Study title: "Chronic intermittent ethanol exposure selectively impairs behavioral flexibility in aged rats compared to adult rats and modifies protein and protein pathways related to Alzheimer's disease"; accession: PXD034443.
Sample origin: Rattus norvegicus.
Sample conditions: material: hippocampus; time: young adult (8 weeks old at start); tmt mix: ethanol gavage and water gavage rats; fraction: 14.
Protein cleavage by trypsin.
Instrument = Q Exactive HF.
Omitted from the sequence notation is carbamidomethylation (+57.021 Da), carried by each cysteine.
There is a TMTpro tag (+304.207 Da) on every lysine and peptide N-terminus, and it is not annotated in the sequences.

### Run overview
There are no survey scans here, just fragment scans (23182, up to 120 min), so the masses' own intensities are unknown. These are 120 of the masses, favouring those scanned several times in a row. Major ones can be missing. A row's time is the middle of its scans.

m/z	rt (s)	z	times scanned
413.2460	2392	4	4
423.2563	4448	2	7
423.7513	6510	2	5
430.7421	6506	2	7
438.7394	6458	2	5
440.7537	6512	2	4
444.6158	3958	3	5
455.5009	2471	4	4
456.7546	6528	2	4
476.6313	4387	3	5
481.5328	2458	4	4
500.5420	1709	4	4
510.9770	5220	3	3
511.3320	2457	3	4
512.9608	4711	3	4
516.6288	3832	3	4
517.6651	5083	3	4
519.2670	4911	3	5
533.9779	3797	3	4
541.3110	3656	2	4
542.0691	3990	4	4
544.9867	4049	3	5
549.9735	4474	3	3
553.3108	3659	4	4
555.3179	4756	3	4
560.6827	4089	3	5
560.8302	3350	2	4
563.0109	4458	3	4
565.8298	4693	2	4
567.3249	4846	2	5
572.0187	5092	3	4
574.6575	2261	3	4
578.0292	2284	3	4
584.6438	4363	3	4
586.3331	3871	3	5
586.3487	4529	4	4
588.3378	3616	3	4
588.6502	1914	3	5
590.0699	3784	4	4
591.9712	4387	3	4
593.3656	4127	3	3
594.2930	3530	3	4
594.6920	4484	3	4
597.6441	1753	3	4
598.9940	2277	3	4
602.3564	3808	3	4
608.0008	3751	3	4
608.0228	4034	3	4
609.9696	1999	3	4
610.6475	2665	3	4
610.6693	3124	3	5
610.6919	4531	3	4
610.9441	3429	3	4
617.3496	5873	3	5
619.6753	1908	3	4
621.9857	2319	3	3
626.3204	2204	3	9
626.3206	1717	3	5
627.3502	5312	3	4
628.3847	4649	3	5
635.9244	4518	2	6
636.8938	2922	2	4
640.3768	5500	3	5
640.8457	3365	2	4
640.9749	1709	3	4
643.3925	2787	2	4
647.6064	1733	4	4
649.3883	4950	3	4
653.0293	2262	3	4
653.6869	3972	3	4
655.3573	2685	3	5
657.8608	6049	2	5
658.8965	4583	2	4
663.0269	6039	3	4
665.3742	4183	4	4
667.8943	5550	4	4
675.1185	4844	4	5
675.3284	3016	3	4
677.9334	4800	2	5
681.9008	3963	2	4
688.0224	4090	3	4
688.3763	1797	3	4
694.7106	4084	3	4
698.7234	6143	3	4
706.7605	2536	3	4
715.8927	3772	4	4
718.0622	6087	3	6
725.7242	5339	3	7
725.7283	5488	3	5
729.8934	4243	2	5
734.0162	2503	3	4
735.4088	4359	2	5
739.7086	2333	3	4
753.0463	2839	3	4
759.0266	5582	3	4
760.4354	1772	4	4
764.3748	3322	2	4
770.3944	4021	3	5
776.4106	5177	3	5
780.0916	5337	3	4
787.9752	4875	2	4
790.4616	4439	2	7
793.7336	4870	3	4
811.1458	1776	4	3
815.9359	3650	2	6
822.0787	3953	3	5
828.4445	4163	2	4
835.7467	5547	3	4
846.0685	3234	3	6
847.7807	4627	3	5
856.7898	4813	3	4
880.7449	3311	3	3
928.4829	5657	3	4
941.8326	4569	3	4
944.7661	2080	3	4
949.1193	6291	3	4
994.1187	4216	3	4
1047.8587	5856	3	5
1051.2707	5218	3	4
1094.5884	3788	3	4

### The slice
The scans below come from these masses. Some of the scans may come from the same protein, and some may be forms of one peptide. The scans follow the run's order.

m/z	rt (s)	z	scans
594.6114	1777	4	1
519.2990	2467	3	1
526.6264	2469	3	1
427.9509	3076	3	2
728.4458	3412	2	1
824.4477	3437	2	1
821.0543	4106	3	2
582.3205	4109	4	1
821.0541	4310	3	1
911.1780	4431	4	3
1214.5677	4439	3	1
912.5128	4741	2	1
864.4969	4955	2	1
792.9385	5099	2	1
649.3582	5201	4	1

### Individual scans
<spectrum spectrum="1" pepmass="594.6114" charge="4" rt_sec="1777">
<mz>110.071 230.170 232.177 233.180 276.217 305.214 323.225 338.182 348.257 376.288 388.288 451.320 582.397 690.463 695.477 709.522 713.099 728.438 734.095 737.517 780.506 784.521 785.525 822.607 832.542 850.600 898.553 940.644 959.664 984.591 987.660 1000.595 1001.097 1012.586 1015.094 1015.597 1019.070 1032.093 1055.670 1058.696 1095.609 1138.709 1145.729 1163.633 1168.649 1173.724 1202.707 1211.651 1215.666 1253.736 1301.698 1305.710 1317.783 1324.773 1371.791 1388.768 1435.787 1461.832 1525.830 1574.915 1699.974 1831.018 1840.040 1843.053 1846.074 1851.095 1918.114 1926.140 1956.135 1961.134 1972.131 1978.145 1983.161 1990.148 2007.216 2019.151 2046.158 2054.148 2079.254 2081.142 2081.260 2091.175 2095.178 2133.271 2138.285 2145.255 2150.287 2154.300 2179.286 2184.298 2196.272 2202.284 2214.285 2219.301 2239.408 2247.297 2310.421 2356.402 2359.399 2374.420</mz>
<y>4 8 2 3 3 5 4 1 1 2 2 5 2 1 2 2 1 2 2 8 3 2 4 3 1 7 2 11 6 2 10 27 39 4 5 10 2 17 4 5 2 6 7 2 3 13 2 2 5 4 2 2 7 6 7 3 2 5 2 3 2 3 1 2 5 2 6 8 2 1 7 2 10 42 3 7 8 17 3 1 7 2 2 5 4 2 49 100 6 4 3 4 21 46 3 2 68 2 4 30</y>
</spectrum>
Identified fragments:
451.32 y1
940.64 y3
1055.67 y4
1202.71 y5
1388.77 y7
1525.83 y8
737.52 b1
850.60 b2
987.66 b3
1058.70 b4
1173.72 b5
1435.79 b7
1138.71 y5-64
1253.74 y6-64
1324.77 y7-64
1461.83 y8-64
1574.92 y9-64
1371.79 b7-64
709.52 a1
822.61 a2
959.66 a3
1145.73 a5
110.07 imm(H)
305.21 intact tag
Best match: KIHADM[Oxidation]DGKK - fairly high, 90%
From: Pleckstrin and Sec7 domain containing 3 (Psd3, A0A8I5Y8H6)

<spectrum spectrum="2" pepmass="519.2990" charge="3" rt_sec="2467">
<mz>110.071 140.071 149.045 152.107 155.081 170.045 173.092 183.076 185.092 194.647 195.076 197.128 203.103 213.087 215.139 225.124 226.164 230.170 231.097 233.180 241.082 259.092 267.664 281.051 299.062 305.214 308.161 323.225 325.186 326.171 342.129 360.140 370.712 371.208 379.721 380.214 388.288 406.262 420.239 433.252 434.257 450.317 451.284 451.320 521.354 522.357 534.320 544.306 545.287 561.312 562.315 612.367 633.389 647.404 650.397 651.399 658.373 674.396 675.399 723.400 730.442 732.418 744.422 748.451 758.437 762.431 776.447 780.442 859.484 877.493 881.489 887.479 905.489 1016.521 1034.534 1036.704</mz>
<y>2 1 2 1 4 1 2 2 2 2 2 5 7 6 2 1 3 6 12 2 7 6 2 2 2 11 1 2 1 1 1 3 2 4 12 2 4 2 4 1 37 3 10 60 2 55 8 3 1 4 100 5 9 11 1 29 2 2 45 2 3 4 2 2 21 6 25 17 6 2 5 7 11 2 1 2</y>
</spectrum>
Identified fragments:
451.32 y1
226.16 y1^2
522.36 y2
651.40 y3
780.44 y4
881.49 y5
434.26 b1
562.32 b2
675.40 b3
776.45 b4
905.49 b5
1034.53 b6
633.39 y3-18
762.43 y4-18
544.31 b2-18
545.29 b2-17
658.37 b3-17
758.44 b4-18
887.48 b5-18
1016.52 b6-18
406.26 a1
534.32 a2
647.40 a3
748.45 a4
877.49 a5
197.13 LT-18 internal
203.10 TE-28 internal
213.09 TE-18 internal
215.14 LT internal
231.10 TE internal
241.08 EE-18 internal
259.09 EE internal
342.13 TEE-18 internal
360.14 TEE internal
305.21 intact tag
Best match: EQLTEEAK - high, 99%
From: DnaJ homolog subfamily B member 11 (Dnajb11, Q6TUG0)

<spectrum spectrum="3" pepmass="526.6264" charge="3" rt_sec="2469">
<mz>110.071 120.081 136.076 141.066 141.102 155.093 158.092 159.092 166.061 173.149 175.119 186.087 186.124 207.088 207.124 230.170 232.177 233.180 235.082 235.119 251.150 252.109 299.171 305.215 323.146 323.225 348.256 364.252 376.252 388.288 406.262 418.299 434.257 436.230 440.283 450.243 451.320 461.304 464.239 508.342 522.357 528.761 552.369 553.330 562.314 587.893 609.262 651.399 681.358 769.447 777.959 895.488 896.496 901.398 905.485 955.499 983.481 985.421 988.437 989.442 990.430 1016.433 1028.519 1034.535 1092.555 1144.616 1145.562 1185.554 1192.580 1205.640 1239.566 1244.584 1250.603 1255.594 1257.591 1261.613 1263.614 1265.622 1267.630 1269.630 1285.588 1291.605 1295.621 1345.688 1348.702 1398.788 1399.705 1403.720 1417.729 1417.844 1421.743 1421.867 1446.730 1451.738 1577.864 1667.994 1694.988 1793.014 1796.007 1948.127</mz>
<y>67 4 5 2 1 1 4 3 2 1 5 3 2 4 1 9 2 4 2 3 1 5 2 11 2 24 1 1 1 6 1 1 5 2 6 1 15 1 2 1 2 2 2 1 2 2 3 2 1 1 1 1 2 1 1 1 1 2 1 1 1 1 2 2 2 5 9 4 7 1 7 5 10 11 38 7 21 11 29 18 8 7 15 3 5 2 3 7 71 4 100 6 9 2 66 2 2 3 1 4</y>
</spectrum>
Identified fragments:
451.32 y1
522.36 y2
1144.62 y7
434.26 b1
562.31 b2
905.49 b5
406.26 a1
1577.86 precursor
305.22 intact tag
Best match: EQLTEEAK with a sodium ion in place of a proton (+21.982 Da); the site is not settled - low, 40%
From: DnaJ homolog subfamily B member 11 (Dnajb11, Q6TUG0), if the peptide is right

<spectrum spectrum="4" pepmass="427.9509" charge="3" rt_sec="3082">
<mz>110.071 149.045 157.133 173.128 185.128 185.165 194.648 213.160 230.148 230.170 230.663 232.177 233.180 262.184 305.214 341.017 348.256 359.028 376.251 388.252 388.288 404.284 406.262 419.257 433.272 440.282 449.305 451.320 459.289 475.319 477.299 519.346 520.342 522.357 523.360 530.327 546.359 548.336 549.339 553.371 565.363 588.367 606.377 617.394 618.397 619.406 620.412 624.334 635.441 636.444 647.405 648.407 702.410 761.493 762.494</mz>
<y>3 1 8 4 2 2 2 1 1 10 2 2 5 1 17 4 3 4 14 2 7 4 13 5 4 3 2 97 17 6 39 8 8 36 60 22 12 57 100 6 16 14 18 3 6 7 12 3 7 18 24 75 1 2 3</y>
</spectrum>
Identified fragments:
451.32 y1
522.36 y2
635.44 y3
376.25 b1
477.30 b2
548.34 b3
647.41 b4
459.29 b2-18
530.33 b3-18
348.26 a1
449.31 a2
520.34 a3
619.41 a4
157.13 LA-28 internal
185.13 LA internal
185.17 VL-28 internal
213.16 VL internal
305.21 intact tag
Best match: ATAVLAK - high, 99%
From: Ubiquitin conjugating enzyme E2 V1 (Ube2v1l1, A0ABK0LZ33)

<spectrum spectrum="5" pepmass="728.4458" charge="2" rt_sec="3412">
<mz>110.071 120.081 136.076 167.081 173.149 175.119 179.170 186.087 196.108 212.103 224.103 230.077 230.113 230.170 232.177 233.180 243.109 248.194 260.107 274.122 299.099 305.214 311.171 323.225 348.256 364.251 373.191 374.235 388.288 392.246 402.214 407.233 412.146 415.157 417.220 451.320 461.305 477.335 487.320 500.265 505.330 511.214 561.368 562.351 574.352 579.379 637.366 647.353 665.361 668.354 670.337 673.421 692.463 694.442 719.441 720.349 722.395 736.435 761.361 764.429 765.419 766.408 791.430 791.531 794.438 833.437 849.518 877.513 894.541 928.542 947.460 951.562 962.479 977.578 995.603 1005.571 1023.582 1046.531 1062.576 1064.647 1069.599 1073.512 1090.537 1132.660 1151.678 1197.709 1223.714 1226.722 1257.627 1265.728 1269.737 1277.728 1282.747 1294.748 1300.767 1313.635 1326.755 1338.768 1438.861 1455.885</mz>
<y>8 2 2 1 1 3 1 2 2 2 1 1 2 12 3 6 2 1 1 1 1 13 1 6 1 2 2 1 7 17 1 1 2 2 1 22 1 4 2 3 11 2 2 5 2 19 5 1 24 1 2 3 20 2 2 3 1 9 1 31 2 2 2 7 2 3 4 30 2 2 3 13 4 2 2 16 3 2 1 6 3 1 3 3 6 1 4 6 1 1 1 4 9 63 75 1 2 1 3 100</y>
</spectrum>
Identified fragments:
451.32 y1
579.38 y2
692.46 y3
791.53 y4
951.56 y5
1064.65 y6
392.25 b1
505.33 b2
665.36 b3
764.43 b4
877.51 b5
1005.57 b6
561.37 y2-18
562.35 y2-17
487.32 b2-18
647.35 b3-18
364.25 a1
477.34 a2
637.37 a3
736.44 a4
849.52 a5
977.58 a6
719.44 precursor-18^2
1455.89 precursor
373.19 ICV internal
305.21 intact tag
Best match: SICVIQK - high, 99%
From: Misato mitochondrial distribution and morphology regulator 1 (Msto1, A0A8I6AIT8)

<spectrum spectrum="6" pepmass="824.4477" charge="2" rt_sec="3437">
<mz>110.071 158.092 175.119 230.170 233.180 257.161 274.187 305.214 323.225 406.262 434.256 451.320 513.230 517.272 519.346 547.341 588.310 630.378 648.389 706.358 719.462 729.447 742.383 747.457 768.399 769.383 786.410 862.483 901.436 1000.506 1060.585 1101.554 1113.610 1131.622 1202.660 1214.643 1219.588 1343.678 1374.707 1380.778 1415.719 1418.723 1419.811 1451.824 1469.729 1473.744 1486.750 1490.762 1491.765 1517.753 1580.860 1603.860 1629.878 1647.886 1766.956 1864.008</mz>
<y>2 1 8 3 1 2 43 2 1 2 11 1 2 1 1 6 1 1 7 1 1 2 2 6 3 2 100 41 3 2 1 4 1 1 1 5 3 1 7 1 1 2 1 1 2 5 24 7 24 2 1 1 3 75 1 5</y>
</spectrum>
Identified fragments:
175.12 y1
274.19 y2
517.27 y5
588.31 y6
786.41 y8
901.44 y9
1000.51 y10
1101.55 y11
1214.64 y12
434.26 b1
547.34 b2
648.39 b3
747.46 b4
862.48 b5
1060.59 b7
1131.62 b8
1202.66 b9
1374.71 b11
158.09 y1-17
257.16 y2-17
768.40 y8-18
769.38 y8-17
630.38 b3-18
729.45 b4-18
1113.61 b8-18
406.26 a1
519.35 a2
719.46 a4
1647.89 precursor
513.23 PTAAGD internal
305.21 intact tag
Best match: ELTVDPTAAGDVR - high, 99%
From: Kinesin-like protein KIF2A (Kif2a, Q9WV63)

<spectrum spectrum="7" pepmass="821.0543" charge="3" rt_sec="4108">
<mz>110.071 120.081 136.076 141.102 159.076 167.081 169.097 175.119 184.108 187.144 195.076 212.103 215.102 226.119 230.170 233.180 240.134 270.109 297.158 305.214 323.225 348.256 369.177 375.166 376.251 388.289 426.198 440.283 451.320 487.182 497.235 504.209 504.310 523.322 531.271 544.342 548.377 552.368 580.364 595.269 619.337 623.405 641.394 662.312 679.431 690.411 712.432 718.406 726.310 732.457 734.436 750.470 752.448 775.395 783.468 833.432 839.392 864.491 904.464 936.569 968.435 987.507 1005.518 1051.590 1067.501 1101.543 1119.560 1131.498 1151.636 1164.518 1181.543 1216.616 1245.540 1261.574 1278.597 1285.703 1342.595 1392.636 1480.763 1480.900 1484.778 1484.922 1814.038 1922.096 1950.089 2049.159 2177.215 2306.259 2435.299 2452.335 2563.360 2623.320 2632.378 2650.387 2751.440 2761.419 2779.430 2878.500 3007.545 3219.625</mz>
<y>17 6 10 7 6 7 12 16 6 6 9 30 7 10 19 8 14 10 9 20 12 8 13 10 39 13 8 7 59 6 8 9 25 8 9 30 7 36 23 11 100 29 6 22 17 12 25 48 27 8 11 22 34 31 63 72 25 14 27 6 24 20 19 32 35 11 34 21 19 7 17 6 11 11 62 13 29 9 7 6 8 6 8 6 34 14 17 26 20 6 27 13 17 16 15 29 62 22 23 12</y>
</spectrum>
Identified fragments:
175.12 y1
595.27 y4
726.31 y5
839.39 y6
968.44 y7
1131.50 y8
1245.54 y9
1342.60 y10
376.25 b1
504.31 b2
619.34 b3
718.41 b4
833.43 b5
904.46 b6
1005.52 b7
1119.56 b8
1216.62 b9
531.27 y4-64
662.31 y5-64
775.40 y6-64
1067.50 y8-64
1181.54 y9-64
1278.60 y10-64
1392.64 y11-64
987.51 b7-18
1101.54 b8-18
348.26 a1
690.41 a4
375.17 PNY internal
504.21 PNYE internal
136.08 imm(Y)
305.21 intact tag
Best match: AQDVDATNPNYEIMCM[Oxidation]IR - high, 98%
From: Kinesin-like protein KIF2A (Kif2a, Q9WV63)

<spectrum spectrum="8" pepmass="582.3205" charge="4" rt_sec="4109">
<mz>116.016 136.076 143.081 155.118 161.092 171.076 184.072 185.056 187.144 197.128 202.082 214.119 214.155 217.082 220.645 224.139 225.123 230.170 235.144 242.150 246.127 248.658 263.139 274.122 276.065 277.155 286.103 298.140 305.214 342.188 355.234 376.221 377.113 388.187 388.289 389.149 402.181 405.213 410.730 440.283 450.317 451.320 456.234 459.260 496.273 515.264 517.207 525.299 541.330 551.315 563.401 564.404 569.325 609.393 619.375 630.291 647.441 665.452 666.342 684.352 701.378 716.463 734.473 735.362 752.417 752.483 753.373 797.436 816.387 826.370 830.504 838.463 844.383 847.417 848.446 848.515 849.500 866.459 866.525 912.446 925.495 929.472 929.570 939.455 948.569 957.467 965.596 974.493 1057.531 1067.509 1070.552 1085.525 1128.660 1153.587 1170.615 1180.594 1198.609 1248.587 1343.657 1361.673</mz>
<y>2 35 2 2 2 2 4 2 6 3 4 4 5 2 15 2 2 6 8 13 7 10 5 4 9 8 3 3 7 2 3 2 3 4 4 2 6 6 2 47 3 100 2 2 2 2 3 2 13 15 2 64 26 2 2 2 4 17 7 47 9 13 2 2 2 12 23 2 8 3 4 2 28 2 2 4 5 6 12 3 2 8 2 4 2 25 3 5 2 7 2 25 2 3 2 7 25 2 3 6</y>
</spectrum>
Identified fragments:
451.32 y1
564.40 y2
665.45 y3
752.48 y4
866.53 y5
965.60 y6
1128.66 y7
569.33 b2
684.35 b3
844.38 b4
957.47 b5
1085.53 b6
1198.61 b7
1361.67 b8
647.44 y3-18
734.47 y4-18
848.52 y5-18
849.50 y5-17
948.57 y6-17
551.32 b2-18
666.34 b3-18
826.37 b4-18
939.46 b5-18
1067.51 b6-18
1180.59 b7-18
1343.66 b8-18
440.28 a1
541.33 a2
816.39 a4
929.47 a5
1057.53 a6
1170.62 a7
184.07 NS-18 internal
202.08 NS internal
214.12 VN internal
214.16 LQ-28 internal
217.08 TD internal
235.14 YV-28 internal
242.15 LQ internal
246.13 CL-28 internal
263.14 YV internal
274.12 CL internal
276.07 DC internal
277.16 LY internal
355.23 LQL internal
376.22 LYV internal
377.11 TDC internal
389.15 DCL internal
402.18 CLQ internal
405.21 QLY internal
515.26 CLQL internal
517.21 DCLQ internal
136.08 imm(Y)
305.21 intact tag
Best match: YTDCLQLYVNSTLK - high, 99%
From: Reticulon-1 (Rtn1, Q64548)

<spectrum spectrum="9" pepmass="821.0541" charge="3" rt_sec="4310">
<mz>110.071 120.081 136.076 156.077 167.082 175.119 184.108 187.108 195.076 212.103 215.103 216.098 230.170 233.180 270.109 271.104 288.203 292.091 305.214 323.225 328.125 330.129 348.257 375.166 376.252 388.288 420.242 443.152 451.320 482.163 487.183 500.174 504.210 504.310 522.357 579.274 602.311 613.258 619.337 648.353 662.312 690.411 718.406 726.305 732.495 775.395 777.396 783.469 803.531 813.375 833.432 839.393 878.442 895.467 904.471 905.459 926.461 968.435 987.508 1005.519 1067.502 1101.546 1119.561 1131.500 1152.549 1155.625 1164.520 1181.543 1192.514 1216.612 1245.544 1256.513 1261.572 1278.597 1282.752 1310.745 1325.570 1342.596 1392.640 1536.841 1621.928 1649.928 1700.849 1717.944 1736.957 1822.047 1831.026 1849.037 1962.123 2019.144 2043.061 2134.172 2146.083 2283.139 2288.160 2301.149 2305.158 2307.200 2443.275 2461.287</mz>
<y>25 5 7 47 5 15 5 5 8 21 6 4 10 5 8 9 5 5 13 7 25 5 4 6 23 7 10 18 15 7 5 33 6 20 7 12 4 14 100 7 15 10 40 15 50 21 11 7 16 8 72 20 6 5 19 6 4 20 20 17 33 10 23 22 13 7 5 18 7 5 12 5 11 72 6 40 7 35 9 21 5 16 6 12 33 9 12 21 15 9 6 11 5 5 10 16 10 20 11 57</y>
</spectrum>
Same precursor as scan 7, but 3 min later. A modification may sit on another residue here, which would move the fragments between the two sites. The peaks in common include scan 7's b9, y1, y5, y6, y7, y8, y9 and y10.
Identified fragments:
175.12 y1
288.20 y2
579.27 y4
726.31 y5
839.39 y6
968.44 y7
1131.50 y8
1245.54 y9
1342.60 y10
376.25 b1
504.31 b2
619.34 b3
718.41 b4
833.43 b5
904.47 b6
1005.52 b7
1119.56 b8
1216.61 b9
662.31 y5-64
775.40 y6-64
1067.50 y8-64
1181.54 y9-64
1278.60 y10-64
1325.57 y10-17
1392.64 y11-64
602.31 b3-17
987.51 b7-18
1101.55 b8-18
348.26 a1
690.41 a4
330.13 DVD internal
375.17 PNY internal
504.21 PNYE internal
136.08 imm(Y)
305.21 intact tag
Best match: AQDVDATNPNYEIM[Oxidation]CMIR - fairly high, 95%
From: Kinesin-like protein KIF2A (Kif2a, Q9WV63)

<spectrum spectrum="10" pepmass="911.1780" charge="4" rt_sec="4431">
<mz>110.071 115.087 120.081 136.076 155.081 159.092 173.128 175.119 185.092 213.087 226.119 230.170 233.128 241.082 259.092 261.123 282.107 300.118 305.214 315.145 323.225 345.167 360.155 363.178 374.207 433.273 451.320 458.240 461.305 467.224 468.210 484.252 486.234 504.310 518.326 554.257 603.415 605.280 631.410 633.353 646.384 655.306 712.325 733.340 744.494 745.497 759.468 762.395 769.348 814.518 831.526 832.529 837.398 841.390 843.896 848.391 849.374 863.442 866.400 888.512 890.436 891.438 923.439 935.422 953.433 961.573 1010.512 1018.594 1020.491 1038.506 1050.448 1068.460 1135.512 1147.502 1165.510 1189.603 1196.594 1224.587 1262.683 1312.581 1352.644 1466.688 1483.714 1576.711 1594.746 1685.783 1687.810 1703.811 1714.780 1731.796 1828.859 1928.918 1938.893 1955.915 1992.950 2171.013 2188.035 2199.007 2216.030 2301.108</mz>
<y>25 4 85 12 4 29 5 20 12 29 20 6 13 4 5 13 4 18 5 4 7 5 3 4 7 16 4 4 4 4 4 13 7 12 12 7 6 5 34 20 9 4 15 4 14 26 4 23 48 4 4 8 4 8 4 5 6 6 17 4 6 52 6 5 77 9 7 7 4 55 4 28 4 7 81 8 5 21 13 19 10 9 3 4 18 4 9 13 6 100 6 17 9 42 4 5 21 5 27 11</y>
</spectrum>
Identified fragments:
175.12 y1
467.22 y3
554.26 y4
655.31 y5
712.33 y6
769.35 y7
866.40 y8
953.43 y9
1068.46 y10
1165.51 y11
1312.58 y12
1685.78 y15
433.27 b1
504.31 b2
633.35 b3
762.40 b4
891.44 b5
1038.51 b6
1224.59 b7
1352.64 b8
1466.69 b9
1594.75 b10
1731.80 b11
1828.86 b12
848.39 y8-18
849.37 y8-17
935.42 y9-18
468.21 y9-18^2
1050.45 y10-18
1147.50 y11-18
1020.49 b6-18
1714.78 b11-17
1938.89 b13-18
2199.01 b15-18
863.44 a5
1010.51 a6
1196.59 a7
1703.81 a11
155.08 PG internal
185.09 SP internal
213.09 PD internal
226.12 PQ internal
233.13 PY-28 internal
241.08 EE-18 internal
259.09 EE internal
261.12 PY internal
282.11 PDS-18 internal
300.12 PDS internal
315.15 WQ internal
360.16 FPD internal
363.18 QHP internal
374.21 PYI internal
486.23 PQPY internal
110.07 imm(H)
120.08 imm(F)
136.08 imm(Y)
159.09 imm(W)
305.21 intact tag
Best match: QAEEEFWQNQHPQPYIFPDSPGGTSYER - high, 99%
From: NADH dehydrogenase [ubiquinone] 1 beta subcomplex subunit 9 (Ndufb9, B5DER0)

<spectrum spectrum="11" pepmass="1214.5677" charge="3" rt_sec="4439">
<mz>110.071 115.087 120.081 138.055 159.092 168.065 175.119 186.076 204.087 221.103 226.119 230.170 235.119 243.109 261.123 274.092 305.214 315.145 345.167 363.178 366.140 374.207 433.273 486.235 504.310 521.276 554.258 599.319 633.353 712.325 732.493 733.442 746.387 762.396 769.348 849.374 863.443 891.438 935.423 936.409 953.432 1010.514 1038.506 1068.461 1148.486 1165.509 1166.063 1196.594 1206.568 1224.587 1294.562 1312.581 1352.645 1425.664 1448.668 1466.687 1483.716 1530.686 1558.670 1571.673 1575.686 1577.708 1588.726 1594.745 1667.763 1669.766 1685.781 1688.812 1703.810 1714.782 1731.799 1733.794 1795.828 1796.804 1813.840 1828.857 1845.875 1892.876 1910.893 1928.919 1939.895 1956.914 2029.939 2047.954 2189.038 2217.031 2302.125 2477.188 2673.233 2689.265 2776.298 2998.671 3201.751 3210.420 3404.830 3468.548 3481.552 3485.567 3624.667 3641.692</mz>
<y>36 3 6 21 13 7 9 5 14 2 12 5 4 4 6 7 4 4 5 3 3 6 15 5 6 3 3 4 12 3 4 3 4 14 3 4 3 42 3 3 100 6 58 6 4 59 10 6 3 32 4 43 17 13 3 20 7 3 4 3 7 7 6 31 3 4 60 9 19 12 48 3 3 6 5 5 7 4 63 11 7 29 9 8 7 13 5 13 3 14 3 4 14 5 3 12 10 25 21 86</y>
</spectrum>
The same neutral mass as scan 10, at another charge and at about the same time. The peaks in common include scan 10's y4, y6, y7, y9, y10, y11, y12 and y15.
Identified fragments:
175.12 y1
554.26 y4
712.33 y6
769.35 y7
953.43 y9
1068.46 y10
1165.51 y11
1312.58 y12
1425.66 y13
1588.73 y14
1685.78 y15
1813.84 y16
1910.89 y17
2047.95 y18
433.27 b1
504.31 b2
633.35 b3
762.40 b4
891.44 b5
1038.51 b6
1224.59 b7
1352.65 b8
1466.69 b9
1594.75 b10
1731.80 b11
1828.86 b12
1956.91 b13
2217.03 b15
2477.19 b17
2689.27 b19
2776.30 b20
1669.77 b26^2
849.37 y8-17
935.42 y9-18
936.41 y9-17
1148.49 y11-17
1294.56 y12-18
1667.76 y15-18
1795.83 y16-18
1796.80 y16-17
1892.88 y17-18
2029.94 y18-18
1206.57 b7-18
1448.67 b9-18
1577.71 b10-17
1714.78 b11-17
1939.90 b13-17
863.44 a5
1010.51 a6
1196.59 a7
1703.81 a11
1928.92 a13
2189.04 a15
3641.69 precursor
226.12 PQ internal
235.12 HP internal
243.11 QN internal
261.12 PY internal
315.15 WQ internal
363.18 QHP internal
374.21 PYI internal
486.24 PQPY internal
521.28 PYIF internal
599.32 PQPYI internal
746.39 PQPYIF internal
110.07 imm(H)
120.08 imm(F)
159.09 imm(W)
305.21 intact tag
Best match: QAEEEFWQNQHPQPYIFPDSPGGTSYER - high, 99%
From: NADH dehydrogenase [ubiquinone] 1 beta subcomplex subunit 9 (Ndufb9, B5DER0)

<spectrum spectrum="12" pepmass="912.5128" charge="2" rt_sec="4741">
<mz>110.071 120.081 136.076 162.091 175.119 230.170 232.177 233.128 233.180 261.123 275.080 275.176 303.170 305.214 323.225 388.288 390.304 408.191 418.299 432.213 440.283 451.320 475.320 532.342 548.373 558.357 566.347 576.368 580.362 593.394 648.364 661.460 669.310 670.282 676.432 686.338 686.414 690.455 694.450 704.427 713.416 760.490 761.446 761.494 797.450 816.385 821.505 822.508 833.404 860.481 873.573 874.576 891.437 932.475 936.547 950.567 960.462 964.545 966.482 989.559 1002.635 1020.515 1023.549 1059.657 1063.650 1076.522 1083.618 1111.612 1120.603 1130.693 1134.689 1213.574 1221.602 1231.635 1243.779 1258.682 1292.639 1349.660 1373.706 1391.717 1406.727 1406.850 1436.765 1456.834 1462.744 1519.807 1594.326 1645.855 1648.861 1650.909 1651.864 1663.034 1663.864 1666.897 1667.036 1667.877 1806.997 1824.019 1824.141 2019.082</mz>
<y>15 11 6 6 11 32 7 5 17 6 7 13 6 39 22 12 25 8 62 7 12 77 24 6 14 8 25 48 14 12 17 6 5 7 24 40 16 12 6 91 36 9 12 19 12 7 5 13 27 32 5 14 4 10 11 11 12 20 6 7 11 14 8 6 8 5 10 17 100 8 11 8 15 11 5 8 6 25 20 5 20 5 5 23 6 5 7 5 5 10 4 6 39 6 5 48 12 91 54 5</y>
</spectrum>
Identified fragments:
451.32 y1
566.35 y2
713.42 y3
860.48 y4
1023.55 y5
1120.60 y6
1406.73 y9
418.30 b1
475.32 b2
576.37 b3
704.43 b4
964.55 b6
1111.61 b7
1258.68 b8
1373.71 b9
1231.64 y7-17
558.36 b3-18
686.41 b4-18
390.30 a1
548.37 a3
676.43 a4
936.55 a6
1083.62 a7
1824.02 precursor
408.19 PYF internal
670.28 PYFFD internal
120.08 imm(F)
136.08 imm(Y)
305.21 intact tag
Best match: LGTQPYFFDK - high, 99%
From: Metaxin-2 (Mtx2, F7FAZ7)

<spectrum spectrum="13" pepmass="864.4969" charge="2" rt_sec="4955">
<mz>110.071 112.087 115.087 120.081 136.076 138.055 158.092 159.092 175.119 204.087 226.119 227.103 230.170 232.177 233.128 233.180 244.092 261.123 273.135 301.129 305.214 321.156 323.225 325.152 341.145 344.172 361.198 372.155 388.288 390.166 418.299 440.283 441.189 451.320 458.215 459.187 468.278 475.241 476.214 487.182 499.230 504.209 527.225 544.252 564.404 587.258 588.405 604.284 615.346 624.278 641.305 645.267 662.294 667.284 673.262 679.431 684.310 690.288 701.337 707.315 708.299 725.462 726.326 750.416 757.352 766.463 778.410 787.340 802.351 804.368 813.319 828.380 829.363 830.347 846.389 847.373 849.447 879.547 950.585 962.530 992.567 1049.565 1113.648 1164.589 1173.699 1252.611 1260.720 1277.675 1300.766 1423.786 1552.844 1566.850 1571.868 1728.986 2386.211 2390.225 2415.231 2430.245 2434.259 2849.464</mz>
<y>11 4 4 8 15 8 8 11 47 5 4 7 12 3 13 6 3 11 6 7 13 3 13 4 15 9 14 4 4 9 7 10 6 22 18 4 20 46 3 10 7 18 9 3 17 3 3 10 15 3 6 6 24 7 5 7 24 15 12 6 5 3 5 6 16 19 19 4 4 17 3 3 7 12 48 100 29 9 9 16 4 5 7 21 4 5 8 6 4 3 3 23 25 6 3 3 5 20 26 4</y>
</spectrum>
Identified fragments:
451.32 y1
564.40 y2
679.43 y3
766.46 y4
879.55 y5
950.59 y6
1113.65 y7
1260.72 y8
468.28 b1
615.35 b2
778.41 b3
849.45 b4
962.53 b5
1049.57 b6
1164.59 b7
1277.68 b8
750.42 a3
120.08 imm(F)
136.08 imm(Y)
305.21 intact tag
Best match: YFYAISDIK - high, 99%
From: Netrin-G1 (Ntng1, A6HV45)

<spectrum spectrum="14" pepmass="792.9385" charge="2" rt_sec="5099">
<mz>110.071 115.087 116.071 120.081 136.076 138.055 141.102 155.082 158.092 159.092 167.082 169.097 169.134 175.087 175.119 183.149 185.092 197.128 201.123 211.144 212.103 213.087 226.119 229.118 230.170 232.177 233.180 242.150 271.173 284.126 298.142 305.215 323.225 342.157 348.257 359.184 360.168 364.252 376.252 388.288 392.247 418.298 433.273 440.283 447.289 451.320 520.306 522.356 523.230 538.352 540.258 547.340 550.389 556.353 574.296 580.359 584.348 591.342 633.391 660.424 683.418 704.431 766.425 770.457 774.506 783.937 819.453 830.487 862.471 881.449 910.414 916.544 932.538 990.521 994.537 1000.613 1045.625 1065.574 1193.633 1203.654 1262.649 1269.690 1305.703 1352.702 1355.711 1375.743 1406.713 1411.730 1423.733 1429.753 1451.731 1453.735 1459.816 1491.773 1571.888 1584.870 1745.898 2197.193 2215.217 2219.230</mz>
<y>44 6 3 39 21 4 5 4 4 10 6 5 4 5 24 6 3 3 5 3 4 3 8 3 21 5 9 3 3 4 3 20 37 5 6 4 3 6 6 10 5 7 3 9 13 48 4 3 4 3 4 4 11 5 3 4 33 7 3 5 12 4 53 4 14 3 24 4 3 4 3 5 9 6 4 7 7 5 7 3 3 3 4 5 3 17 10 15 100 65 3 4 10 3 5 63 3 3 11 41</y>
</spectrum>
Identified fragments:
175.12 y1
540.26 y3
766.43 y5
881.45 y6
994.54 y7
1065.57 y8
1193.63 y9
392.25 b1
520.31 b2
591.34 b3
704.43 b4
819.45 b5
932.54 b6
1045.63 b7
158.09 y1-17
359.18 y2-18
360.17 y2-17
523.23 y3-17
364.25 a1
783.94 precursor-18^2
1584.87 precursor
136.08 imm(Y)
159.09 imm(W)
305.22 intact tag
Best match: SQAIDLLYW[Oxidation]R - medium, 75%
From: a variant or close relative of Reticulon-1 (Rtn1, Q64548), if the peptide is right

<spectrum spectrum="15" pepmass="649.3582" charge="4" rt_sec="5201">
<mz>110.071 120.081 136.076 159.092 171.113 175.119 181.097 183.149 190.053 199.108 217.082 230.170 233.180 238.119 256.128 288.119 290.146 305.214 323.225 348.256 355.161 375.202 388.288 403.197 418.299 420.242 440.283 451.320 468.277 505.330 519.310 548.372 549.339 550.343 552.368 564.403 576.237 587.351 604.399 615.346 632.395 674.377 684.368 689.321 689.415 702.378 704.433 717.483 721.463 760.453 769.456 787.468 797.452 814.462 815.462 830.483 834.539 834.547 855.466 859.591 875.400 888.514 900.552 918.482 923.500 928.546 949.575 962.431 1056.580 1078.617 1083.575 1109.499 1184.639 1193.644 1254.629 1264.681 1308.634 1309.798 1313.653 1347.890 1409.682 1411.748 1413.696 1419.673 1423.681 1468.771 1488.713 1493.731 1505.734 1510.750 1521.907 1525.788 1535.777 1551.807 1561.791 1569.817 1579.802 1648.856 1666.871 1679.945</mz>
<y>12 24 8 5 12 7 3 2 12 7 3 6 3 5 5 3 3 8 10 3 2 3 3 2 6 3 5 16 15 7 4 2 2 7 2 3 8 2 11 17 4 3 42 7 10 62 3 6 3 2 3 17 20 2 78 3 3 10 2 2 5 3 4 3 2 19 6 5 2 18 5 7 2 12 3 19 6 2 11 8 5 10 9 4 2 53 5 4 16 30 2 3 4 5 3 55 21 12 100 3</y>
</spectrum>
Identified fragments:
175.12 y1
721.46 y3
834.55 y4
949.58 y5
1078.62 y6
1193.64 y7
1264.68 y8
1411.75 y9
1468.77 y10
1569.82 y11
1666.87 y12
468.28 b1
615.35 b2
702.38 b3
815.46 b4
928.55 b5
704.43 y3-17
1551.81 y11-18
1648.86 y12-18
684.37 b3-18
797.45 b4-18
440.28 a1
587.35 a2
674.38 a3
787.47 a4
900.55 a5
171.11 PT-28 internal
181.10 PT-18 internal
199.11 PT internal
238.12 PTG-18 internal
256.13 PTG internal
403.20 PTGF internal
120.08 imm(F)
136.08 imm(Y)
305.21 intact tag
Best match: YFSLIPTGFADEDINKR - high, 99%
From: ethanolamine kinase (Etnk1, A6IMX1)

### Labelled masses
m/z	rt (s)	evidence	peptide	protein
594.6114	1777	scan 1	KIHADM[Oxidation]DGKK	Psd3
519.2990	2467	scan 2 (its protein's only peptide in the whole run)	EQLTEEAK	Dnajb11 (rests on one peptide)
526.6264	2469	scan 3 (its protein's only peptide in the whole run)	EQLTEEAK with a sodium ion in place of a proton (+21.982 Da) (unlocalised) (only a guess)	Dnajb11, if the peptide is right (rests on one peptide)
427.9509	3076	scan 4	ATAVLAK	Ube2v1l1
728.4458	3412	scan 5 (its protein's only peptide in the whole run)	SICVIQK	Msto1 (rests on one peptide)
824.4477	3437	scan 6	ELTVDPTAAGDVR	Kif2a
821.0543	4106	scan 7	AQDVDATNPNYEIMCM[Oxidation]IR	Kif2a
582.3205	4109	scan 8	YTDCLQLYVNSTLK	Rtn1
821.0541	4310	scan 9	AQDVDATNPNYEIM[Oxidation]CMIR	Kif2a
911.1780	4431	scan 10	QAEEEFWQNQHPQPYIFPDSPGGTSYER	Ndufb9
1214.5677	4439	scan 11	QAEEEFWQNQHPQPYIFPDSPGGTSYER	Ndufb9
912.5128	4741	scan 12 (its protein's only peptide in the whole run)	LGTQPYFFDK	Mtx2 (rests on one peptide)
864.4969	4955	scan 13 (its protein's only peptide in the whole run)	YFYAISDIK	Ntng1 (rests on one peptide)
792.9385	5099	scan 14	SQAIDLLYW[Oxidation]R (uncertain)	a variant or close relative of Rtn1, if the peptide is right
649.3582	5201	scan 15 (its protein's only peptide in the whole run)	YFSLIPTGFADEDINKR	Etnk1 (rests on one peptide)

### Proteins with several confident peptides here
- Scans 6, 7 and 9: 2 peptides of Kinesin-like protein KIF2A (Kif2a, Q9WV63). These scans cover residues 184-201 and 551-563 of its 705 residues.